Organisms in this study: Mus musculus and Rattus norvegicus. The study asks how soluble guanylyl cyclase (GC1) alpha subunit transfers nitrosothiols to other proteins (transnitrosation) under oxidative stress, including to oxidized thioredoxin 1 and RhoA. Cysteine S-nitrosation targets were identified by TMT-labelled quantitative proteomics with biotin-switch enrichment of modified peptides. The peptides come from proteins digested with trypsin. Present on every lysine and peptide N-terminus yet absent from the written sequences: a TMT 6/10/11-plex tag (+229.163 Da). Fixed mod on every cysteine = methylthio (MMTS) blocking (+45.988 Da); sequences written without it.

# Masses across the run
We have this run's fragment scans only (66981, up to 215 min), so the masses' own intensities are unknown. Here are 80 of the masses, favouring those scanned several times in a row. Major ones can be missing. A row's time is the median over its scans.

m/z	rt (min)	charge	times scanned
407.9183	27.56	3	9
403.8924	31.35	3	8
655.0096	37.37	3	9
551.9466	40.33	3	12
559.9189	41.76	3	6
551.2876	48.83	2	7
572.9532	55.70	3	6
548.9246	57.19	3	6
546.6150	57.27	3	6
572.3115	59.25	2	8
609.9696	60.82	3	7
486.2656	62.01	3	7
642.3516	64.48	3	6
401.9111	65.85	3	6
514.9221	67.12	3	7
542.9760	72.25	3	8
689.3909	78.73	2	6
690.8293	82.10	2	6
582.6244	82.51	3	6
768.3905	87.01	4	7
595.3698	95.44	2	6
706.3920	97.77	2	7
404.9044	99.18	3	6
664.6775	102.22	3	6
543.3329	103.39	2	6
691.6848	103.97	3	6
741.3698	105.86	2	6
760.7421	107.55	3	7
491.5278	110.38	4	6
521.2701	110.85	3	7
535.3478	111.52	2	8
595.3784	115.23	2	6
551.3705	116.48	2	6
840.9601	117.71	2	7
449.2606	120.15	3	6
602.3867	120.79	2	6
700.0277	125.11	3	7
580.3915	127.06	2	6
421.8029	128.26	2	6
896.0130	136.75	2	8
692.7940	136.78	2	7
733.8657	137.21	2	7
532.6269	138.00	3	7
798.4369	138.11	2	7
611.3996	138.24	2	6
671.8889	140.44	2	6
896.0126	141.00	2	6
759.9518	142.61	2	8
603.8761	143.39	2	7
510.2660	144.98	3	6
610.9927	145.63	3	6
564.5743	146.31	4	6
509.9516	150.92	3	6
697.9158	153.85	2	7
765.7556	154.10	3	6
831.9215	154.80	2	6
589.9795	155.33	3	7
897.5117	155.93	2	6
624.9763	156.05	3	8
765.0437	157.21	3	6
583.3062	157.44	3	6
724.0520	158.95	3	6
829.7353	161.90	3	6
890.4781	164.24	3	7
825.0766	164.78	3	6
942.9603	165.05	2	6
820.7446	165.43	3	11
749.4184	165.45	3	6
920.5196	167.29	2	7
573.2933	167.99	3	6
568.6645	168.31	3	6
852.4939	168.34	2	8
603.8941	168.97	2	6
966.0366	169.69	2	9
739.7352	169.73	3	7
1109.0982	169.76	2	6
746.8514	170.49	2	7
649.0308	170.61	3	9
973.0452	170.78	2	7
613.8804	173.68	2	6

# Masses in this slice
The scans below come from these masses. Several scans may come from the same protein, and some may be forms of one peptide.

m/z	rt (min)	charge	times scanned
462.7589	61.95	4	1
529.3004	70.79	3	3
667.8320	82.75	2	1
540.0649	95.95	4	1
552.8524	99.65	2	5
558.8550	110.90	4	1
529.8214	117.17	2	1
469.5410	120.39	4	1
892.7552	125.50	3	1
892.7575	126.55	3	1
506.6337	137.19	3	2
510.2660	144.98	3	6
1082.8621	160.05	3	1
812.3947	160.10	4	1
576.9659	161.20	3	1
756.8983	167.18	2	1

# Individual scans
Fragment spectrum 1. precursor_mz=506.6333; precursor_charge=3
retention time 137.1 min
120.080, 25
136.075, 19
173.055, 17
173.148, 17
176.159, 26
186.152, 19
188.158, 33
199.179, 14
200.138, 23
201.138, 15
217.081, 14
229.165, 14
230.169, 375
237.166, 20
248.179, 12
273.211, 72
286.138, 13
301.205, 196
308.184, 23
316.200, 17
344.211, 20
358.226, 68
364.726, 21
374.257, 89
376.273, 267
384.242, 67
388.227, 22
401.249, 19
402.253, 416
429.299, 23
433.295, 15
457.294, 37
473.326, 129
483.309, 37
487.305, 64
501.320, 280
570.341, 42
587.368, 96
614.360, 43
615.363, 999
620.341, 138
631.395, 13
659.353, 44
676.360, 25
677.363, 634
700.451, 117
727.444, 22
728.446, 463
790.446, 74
Match: ATVNLLGDEK (0.99)
Source protein: Receptor expression-enhancing protein 5 (Reep5, B2RZ37, Rattus norvegicus)
Peak labels: y1 (376.27), y3 (620.34), y4 (677.36), y5 (790.45), b1 (301.21), b2 (402.25), b3 (501.32), b4 (615.36), b5 (728.45), y2-H2O (487.31), y4-H2O (659.35), b2-H2O (384.24), b3-H2O (483.31), a1 (273.21), a2 (374.26), a3 (473.33), a4 (587.37), a5 (700.45), internal GD (173.06), internal LGD (286.14), whole tag (230.17)

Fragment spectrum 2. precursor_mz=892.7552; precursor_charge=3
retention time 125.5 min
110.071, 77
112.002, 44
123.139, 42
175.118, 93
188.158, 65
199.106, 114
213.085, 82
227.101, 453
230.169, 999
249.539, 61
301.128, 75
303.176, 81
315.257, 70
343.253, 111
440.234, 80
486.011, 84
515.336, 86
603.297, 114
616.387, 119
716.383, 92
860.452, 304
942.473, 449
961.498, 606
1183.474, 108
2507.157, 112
Match: ITATEDTPEVEGDM[+15.9949]PELYHQR (0.99)
Source protein: KIF-binding protein (Kifbp, Q4G074, Rattus norvegicus)
Peak labels: y1 (175.12), y2 (303.18), y3 (440.23), y4 (603.30), y5 (716.38), y7 (942.47), b1 (343.25), b3 (515.34), b4 (616.39), b6 (860.45), b7 (961.50), a1 (315.26), internal TP (199.11), internal PE (227.10), internal YH (301.13), imm(H) (110.07), whole tag (230.17)

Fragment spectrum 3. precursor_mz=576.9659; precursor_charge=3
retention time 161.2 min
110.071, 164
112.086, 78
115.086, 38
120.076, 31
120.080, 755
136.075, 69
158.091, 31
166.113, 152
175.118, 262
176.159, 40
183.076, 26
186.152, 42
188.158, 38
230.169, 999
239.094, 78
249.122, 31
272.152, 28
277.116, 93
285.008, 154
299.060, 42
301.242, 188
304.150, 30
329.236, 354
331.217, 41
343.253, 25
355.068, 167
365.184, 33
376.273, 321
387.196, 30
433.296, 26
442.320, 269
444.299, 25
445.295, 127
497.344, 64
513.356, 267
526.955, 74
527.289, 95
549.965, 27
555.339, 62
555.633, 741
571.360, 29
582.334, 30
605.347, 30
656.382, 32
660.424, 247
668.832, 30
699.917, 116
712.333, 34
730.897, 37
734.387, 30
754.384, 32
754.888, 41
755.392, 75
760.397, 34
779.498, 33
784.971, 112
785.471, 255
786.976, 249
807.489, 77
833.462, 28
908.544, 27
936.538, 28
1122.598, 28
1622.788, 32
Match: VLAFFEADM[+15.9949]ERR (0.99)
Source protein: KIF-binding protein (Kifbp, Q4G074, Rattus norvegicus)
Peak labels: y1 (175.12), y2 (331.22), y2++ (166.11), y4++ (304.15), b1 (329.24), b2 (442.32), b3 (513.36), b4 (660.42), b5 (807.49), b6 (936.54), b8 (1122.60), y1-NH3 (158.09), y4-CH4SO++ (272.15), a1 (301.24), a5 (779.50), a6 (908.54), precursor-CH4SO+++ (555.63), imm(R-NH3) (112.09), imm(F) (120.08), whole tag (230.17)

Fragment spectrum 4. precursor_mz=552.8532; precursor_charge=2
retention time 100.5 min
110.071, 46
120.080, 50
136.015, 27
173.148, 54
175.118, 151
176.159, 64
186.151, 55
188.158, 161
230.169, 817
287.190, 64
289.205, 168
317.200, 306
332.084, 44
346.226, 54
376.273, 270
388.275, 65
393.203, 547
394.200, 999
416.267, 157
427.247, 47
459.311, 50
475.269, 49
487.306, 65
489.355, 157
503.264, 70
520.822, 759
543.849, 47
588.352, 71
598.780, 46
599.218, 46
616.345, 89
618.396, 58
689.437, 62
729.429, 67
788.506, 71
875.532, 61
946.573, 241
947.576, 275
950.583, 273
Match: none found

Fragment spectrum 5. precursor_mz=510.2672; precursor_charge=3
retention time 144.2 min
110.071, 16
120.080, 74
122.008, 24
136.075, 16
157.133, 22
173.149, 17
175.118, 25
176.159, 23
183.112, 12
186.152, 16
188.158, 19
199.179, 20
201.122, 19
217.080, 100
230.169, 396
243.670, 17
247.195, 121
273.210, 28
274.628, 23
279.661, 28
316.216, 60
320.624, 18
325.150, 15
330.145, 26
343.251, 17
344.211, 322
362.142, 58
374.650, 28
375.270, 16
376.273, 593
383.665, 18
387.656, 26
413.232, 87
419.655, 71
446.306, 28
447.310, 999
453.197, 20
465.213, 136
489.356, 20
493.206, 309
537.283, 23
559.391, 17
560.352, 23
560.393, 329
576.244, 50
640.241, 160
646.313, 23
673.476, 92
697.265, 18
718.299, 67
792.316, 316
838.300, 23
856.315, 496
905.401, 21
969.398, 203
Match: NCM[+15.9949]TDLLAK (0.99)
Source protein: Receptor expression-enhancing protein 5 (Reep5, B2RZ37, Rattus norvegicus)
Peak labels: y1 (376.27), y2 (447.31), y3 (560.39), y4 (673.48), b1 (344.21), b2 (493.21), b3 (640.24), b5 (856.32), b6 (969.40), b3-CH4SO (576.24), b5-CH4SO (792.32), b5-H2O (838.30), b6-CH4SO (905.40), a1 (316.22), a2 (465.21), internal TD (217.08), whole tag (230.17)

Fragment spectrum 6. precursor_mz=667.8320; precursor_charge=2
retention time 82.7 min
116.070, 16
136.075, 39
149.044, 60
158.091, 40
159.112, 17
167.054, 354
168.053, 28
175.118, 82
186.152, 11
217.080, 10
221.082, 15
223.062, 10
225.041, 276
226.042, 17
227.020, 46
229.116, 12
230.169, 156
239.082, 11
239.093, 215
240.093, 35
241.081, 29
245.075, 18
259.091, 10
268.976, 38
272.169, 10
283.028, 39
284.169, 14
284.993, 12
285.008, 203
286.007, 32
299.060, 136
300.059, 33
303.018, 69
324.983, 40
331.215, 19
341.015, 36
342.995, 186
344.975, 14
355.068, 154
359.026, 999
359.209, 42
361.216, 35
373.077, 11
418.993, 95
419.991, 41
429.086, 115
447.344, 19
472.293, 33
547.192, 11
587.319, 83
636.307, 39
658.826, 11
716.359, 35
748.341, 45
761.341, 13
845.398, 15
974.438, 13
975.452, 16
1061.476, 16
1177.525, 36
Match: ELDEEESVR (0.90)
Source protein: KIF-binding protein (Kifbp, Q4G074, Rattus norvegicus)
Peak labels: y1 (175.12), y3 (361.22), y6 (748.34), b1 (359.21), b2 (472.29), b3 (587.32), b4 (716.36), b5 (845.40), b6 (974.44), b7 (1061.48), y1-NH3 (158.09), a1 (331.22), precursor-H2O++ (658.83), whole tag (230.17)

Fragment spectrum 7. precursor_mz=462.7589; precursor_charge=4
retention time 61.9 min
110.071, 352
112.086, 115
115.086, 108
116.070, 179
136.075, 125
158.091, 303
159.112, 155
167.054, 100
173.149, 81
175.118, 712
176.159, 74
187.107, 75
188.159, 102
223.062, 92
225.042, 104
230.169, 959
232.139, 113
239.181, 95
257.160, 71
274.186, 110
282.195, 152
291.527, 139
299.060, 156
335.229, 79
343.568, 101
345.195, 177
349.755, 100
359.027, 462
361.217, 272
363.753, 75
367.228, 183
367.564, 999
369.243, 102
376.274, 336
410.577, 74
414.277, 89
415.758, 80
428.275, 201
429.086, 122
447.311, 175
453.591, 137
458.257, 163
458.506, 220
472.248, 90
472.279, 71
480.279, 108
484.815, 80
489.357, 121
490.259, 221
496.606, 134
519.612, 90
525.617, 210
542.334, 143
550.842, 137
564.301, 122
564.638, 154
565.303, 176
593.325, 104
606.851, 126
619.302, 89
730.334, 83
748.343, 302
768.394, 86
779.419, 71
Relative to scan 6, this peptide measures about 513.36 Da heavier. Shared peaks include that scan's y1, y3 and y6.
Match: RKELDEEESVR (0.99)
Source protein: KIF-binding protein (Kifbp, Q4G074, Rattus norvegicus)
Peak labels: y1 (175.12), y2 (274.19), y3 (361.22), y4 (490.26), y5 (619.30), y6 (748.34), b3+++ (291.53), b5++ (550.84), b5+++ (367.56), b6+++ (410.58), b7+++ (453.59), b8+++ (496.61), b9+++ (525.62), y1-NH3 (158.09), y2-NH3 (257.16), y4-H2O (472.25), y6-H2O (730.33), b2-NH3++ (363.75), b3-NH3++ (428.28), b4-NH3++ (484.82), b5-NH3++ (542.33), b6-NH3++ (606.85), precursor-H2O++++ (458.26), precursor-NH3++++ (458.51), internal SV-CO (159.11), internal SV (187.11), imm(R-NH3) (112.09), whole tag (230.17)

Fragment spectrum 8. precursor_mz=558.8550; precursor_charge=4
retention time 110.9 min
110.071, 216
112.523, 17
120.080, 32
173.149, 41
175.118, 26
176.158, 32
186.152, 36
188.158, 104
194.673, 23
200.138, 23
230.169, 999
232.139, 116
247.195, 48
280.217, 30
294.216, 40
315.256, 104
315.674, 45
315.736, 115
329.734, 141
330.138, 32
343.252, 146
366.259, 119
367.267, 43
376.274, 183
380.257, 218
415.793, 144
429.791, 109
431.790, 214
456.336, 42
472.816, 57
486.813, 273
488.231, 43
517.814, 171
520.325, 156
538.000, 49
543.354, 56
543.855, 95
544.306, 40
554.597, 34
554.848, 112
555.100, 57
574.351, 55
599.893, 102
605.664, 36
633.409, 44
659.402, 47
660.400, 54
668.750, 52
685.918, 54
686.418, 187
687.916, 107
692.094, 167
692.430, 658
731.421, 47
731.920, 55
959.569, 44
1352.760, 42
Match: KATVNLLGDEKK (0.99)
Source protein: Receptor expression-enhancing protein 5 (Reep5, B2RZ37, Rattus norvegicus)
Peak labels: y1 (376.27), y2++ (367.27), y3++ (431.79), y5++ (517.81), y6++ (574.35), y8++ (687.92), b1++ (294.22), b2++ (329.73), b3++ (380.26), b4++ (429.79), b5++ (486.81), b6++ (543.35), b7++ (599.89), b9++ (685.92), precursor-NH3++++ (554.60), whole tag (230.17)

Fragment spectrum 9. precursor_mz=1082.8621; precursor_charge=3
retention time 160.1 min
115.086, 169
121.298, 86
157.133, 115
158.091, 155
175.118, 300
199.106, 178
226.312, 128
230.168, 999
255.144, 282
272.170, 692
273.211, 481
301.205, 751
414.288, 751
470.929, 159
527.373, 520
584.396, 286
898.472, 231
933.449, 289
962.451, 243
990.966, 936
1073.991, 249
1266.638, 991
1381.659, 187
Match: ALLGPAPEDDDERAADDGPVDQALGAGEPR (0.90)
Source protein: KIF-binding protein (Kifbp, Q4G074, Rattus norvegicus)
Peak labels: y1 (175.12), y2 (272.17), y9 (898.47), y13 (1266.64), y14 (1381.66), y19++ (962.45), b1 (301.21), b2 (414.29), b3 (527.37), b4 (584.40), b16++ (933.45), b17++ (990.97), y1-NH3 (158.09), y2-NH3 (255.14), a1 (273.21), whole tag (230.17)

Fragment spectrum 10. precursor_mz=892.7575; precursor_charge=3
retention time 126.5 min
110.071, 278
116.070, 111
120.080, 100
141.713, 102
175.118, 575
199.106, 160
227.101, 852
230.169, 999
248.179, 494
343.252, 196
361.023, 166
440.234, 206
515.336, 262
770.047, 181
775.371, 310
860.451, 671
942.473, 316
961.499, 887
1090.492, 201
The same precursor as scan 2. Recurring here: scan 2's b1, b3, b6, b7, y1, y3 and y7.
Match: ITATEDTPEVEGDM[+15.9949]PELYHQR (0.90)
Source protein: KIF-binding protein (Kifbp, Q4G074, Rattus norvegicus)
Peak labels: y1 (175.12), y3 (440.23), y7 (942.47), b1 (343.25), b3 (515.34), b6 (860.45), b7 (961.50), internal TP (199.11), internal PE (227.10), imm(H) (110.07), whole tag (230.17)

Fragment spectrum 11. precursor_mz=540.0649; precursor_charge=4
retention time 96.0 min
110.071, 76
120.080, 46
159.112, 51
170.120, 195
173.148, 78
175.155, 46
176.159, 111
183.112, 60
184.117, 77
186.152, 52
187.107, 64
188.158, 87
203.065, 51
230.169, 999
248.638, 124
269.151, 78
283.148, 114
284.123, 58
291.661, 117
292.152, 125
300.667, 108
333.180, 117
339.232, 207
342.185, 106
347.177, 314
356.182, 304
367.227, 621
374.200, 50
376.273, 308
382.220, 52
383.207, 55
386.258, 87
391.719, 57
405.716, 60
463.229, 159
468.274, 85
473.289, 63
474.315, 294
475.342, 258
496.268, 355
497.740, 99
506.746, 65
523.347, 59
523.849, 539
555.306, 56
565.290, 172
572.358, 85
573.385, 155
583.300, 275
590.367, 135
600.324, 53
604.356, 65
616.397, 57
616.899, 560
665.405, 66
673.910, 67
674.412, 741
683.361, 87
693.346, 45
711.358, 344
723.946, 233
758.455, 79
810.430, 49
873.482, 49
Match: HESQVDSVVKDVK (0.99)
Source protein: Receptor expression-enhancing protein 5 (Reep5, B2RZ37, Rattus norvegicus)
Peak labels: y1 (376.27), y2 (475.34), y3 (590.37), y4++ (474.32), y5++ (523.85), y6++ (573.39), y7++ (616.90), y8++ (674.41), y9++ (723.95), b1 (367.23), b1++ (184.12), b2 (496.27), b2++ (248.64), b3 (583.30), b3++ (292.15), b4 (711.36), b4++ (356.18), b5 (810.43), b5++ (405.72), b6++ (463.23), b7++ (506.75), y3-H2O (572.36), y8-H2O++ (665.41), b3-H2O (565.29), b3-H2O++ (283.15), b4-H2O (693.35), b4-H2O++ (347.18), b7-H2O++ (497.74), a1 (339.23), a2 (468.27), a3 (555.31), a4 (683.36), internal SV-CO (159.11), internal SV (187.11), internal DS (203.07), internal KD (473.29), imm(H) (110.07), whole tag (230.17)

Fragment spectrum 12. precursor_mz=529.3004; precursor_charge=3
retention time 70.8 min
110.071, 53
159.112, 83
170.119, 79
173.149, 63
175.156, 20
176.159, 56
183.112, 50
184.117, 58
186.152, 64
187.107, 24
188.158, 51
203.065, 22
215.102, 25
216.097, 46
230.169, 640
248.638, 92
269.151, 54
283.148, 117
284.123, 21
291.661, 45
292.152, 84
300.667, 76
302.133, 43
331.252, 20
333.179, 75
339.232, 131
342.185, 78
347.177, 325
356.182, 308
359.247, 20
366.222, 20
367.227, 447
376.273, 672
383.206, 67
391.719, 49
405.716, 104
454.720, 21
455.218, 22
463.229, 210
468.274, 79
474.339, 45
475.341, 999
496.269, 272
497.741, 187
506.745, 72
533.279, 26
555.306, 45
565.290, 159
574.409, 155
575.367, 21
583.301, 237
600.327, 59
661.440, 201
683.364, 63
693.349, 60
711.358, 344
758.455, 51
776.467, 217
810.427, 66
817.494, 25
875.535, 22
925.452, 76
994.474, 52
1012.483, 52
Relative to scan 11, this peptide measures about 571.35 Da lighter. The peaks in common include that scan's b4, b4++, b5, b5++, b6++, b7++, y1 and y2.
Match: HESQVDSVVK (0.99)
Source protein: Receptor expression-enhancing protein 5 (Reep5, B2RZ37, Rattus norvegicus)
Peak labels: y1 (376.27), y2 (475.34), y3 (574.41), y4 (661.44), y5 (776.47), y6 (875.54), b1 (367.23), b1++ (184.12), b2 (496.27), b2++ (248.64), b3 (583.30), b3++ (292.15), b4 (711.36), b4++ (356.18), b5 (810.43), b5++ (405.72), b6 (925.45), b6++ (463.23), b7 (1012.48), b7++ (506.75), y1-NH3 (359.25), y5-H2O (758.46), b3-H2O (565.29), b3-H2O++ (283.15), b4-H2O (693.35), b4-H2O++ (347.18), b6-NH3++ (454.72), b7-H2O (994.47), b7-H2O++ (497.74), a1 (339.23), a2 (468.27), a3 (555.31), a4 (683.36), internal SV-CO (159.11), internal SV (187.11), internal DS (203.07), internal VD (215.10), internal SQ (216.10), internal VDS-H2O (284.12), internal VDS (302.13), imm(H) (110.07), whole tag (230.17), b6-NH3++ iso1 (455.22)

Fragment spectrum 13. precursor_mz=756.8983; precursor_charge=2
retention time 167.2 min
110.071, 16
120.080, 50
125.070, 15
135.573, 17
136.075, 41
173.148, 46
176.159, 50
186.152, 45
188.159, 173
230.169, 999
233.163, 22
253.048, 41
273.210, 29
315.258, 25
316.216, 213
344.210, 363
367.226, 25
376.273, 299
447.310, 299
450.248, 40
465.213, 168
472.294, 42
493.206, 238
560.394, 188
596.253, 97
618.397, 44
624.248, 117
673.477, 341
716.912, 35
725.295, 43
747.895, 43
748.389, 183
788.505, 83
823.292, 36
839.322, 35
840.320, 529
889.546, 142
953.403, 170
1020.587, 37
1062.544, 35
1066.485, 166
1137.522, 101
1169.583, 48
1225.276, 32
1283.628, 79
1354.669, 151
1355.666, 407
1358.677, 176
Compared with scan 5, this peptide measures about 16.00 Da lighter. Recurring here: that scan's b1, b2, y1, y2, y3 and y4. Shifted by that mass: that scan's b3 to 624.25, b5 to 840.32, b6 to 953.40.
Match: NCMTDLLAK (0.99)
Source protein: Receptor expression-enhancing protein 5 (Reep5, B2RZ37, Rattus norvegicus)
Peak labels: y1 (376.27), y2 (447.31), y3 (560.39), y4 (673.48), y5 (788.51), y6 (889.55), y7 (1020.59), y8 (1169.58), b1 (344.21), b2 (493.21), b3 (624.25), b4 (725.30), b5 (840.32), b6 (953.40), b7 (1066.49), b8 (1137.52), b5-NH3 (823.29), a1 (316.22), a2 (465.21), a3 (596.25), precursor-H2O++ (747.90), precursor-NH3++ (748.39), whole tag (230.17)

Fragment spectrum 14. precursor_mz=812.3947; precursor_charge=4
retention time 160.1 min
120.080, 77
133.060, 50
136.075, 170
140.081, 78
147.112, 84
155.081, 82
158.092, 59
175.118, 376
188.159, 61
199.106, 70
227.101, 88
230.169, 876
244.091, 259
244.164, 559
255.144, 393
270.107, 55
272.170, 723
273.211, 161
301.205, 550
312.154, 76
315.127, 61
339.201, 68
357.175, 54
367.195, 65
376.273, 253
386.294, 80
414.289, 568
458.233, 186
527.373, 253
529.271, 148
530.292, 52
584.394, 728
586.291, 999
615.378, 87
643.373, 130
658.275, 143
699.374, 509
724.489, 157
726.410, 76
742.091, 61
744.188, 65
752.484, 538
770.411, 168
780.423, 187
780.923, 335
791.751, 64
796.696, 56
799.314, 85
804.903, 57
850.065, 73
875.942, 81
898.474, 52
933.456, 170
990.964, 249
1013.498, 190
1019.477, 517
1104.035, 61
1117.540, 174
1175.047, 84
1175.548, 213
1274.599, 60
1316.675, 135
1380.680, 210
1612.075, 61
Same neutral mass as scan 9, in a different charge state and at about the same time. Shared peaks include that scan's b2, b3, b4, b16++, b17++, y1, y2 and y9.
Match: ALLGPAPEDDDERAADDGPVDQALGAGEPR (0.99)
Source protein: KIF-binding protein (Kifbp, Q4G074, Rattus norvegicus)
Peak labels: y1 (175.12), y2 (272.17), y4 (458.23), y5 (529.27), y6 (586.29), y7 (699.37), y8 (770.41), y9 (898.47), y10 (1013.50), b1 (301.21), b2 (414.29), b3 (527.37), b4 (584.39), b6 (752.48), b13++ (804.90), b15++ (875.94), b16++ (933.46), b17++ (990.96), b18++ (1019.48), b20++ (1117.54), b21++ (1175.05), b23++ (1274.60), y1-NH3 (158.09), y2-NH3 (255.14), a1 (273.21), a2 (386.29), a6 (724.49), internal GP (155.08), internal PE-CO (199.11), internal PE (227.10), internal DQ (244.09), internal DGP (270.11), internal PVD (312.15), internal DQA (315.13), internal LGPA (339.20), whole tag (230.17), b21++ iso1 (1175.55)

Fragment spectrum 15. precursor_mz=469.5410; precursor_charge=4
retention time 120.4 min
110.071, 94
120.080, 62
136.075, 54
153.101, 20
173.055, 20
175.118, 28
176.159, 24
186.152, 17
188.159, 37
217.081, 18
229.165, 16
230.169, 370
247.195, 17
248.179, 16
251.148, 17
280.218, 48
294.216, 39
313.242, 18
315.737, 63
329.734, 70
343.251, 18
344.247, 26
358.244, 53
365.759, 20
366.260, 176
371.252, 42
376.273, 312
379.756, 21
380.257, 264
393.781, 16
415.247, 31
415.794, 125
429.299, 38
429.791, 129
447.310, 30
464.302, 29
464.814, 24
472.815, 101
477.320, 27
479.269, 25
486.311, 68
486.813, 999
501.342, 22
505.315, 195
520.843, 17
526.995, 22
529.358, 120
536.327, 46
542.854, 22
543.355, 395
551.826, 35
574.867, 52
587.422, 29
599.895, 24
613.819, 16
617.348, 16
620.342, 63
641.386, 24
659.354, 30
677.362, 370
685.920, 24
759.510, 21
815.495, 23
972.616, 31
Against scan 8, this peptide measures about 357.26 Da lighter. The peaks in common include that scan's b2++, b3++, b4++, b5++, b6++, b7++, b9++ and y1.
Match: KATVNLLGDEK (0.99)
Source protein: Receptor expression-enhancing protein 5 (Reep5, B2RZ37, Rattus norvegicus)
Peak labels: y1 (376.27), y2 (505.32), y3 (620.34), y4 (677.36), b1 (587.42), b1++ (294.22), b2++ (329.73), b3 (759.51), b3++ (380.26), b4++ (429.79), b5 (972.62), b5++ (486.81), b6++ (543.36), b7++ (599.90), b9++ (685.92), y4-H2O (659.35), b3-H2O++ (371.25), internal GD (173.06), whole tag (230.17)

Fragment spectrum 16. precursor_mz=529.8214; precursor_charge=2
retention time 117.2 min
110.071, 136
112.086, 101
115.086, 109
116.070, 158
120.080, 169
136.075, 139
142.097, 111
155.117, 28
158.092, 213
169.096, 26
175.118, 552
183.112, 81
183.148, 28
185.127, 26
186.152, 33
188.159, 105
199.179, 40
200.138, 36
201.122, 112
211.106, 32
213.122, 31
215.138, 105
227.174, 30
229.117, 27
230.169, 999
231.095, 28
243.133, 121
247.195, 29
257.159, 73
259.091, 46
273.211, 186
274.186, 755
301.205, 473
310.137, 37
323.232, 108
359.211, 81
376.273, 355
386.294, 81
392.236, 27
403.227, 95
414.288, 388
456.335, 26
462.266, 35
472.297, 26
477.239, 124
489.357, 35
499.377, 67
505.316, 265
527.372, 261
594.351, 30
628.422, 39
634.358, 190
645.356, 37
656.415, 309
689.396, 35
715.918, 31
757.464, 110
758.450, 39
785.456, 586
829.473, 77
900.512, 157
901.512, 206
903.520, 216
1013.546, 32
Match: ALLEEVR (0.99)
Source protein: KIF-binding protein (Kifbp, Q4G074, Rattus norvegicus)
Peak labels: y1 (175.12), y2 (274.19), y3 (403.23), y5 (645.36), b1 (301.21), b2 (414.29), b3 (527.37), b4 (656.42), b5 (785.46), y1-NH3 (158.09), y2-NH3 (257.16), a1 (273.21), a2 (386.29), a3 (499.38), a4 (628.42), a5 (757.46), internal LL-CO (199.18), internal EV-CO (201.12), internal EV-H2O (211.11), internal LE-CO (215.14), internal LL (227.17), internal EV (229.12), internal EE-CO (231.10), internal LE (243.13), internal EE (259.09), imm(R-NH3) (112.09), whole tag (230.17)

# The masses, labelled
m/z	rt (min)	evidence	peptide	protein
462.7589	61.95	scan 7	RKELDEEESVR	Kifbp
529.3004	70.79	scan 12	HESQVDSVVK	Reep5
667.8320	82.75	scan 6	ELDEEESVR	Kifbp
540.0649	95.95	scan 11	HESQVDSVVKDVK	Reep5
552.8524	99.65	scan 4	no label	-
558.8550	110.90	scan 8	KATVNLLGDEKK	Reep5
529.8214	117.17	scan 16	ALLEEVR	Kifbp
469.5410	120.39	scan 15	KATVNLLGDEK	Reep5
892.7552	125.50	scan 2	ITATEDTPEVEGDM[+15.9949]PELYHQR	Kifbp
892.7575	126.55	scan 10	ITATEDTPEVEGDM[+15.9949]PELYHQR	Kifbp
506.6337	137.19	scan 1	ATVNLLGDEK	Reep5
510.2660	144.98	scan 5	NCM[+15.9949]TDLLAK	Reep5
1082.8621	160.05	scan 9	ALLGPAPEDDDERAADDGPVDQALGAGEPR	Kifbp
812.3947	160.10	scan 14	ALLGPAPEDDDERAADDGPVDQALGAGEPR	Kifbp
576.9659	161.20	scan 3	VLAFFEADM[+15.9949]ERR	Kifbp
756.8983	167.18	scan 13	NCMTDLLAK	Reep5

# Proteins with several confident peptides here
- Scans 1, 5, 8, 11, 12, 13 and 15: 6 peptides of Receptor expression-enhancing protein 5 (Reep5, B2RZ37, Rattus norvegicus). These scans cover residues 17-25, 148-160 and 176-187 of its 189 residues.
- Scans 2, 3, 6, 7, 9, 10, 14 and 16: 6 peptides of KIF-binding protein (Kifbp, Q4G074, Rattus norvegicus). These scans cover residues 41-77, 282-302, 345-355 and 428-439 of its 617 residues.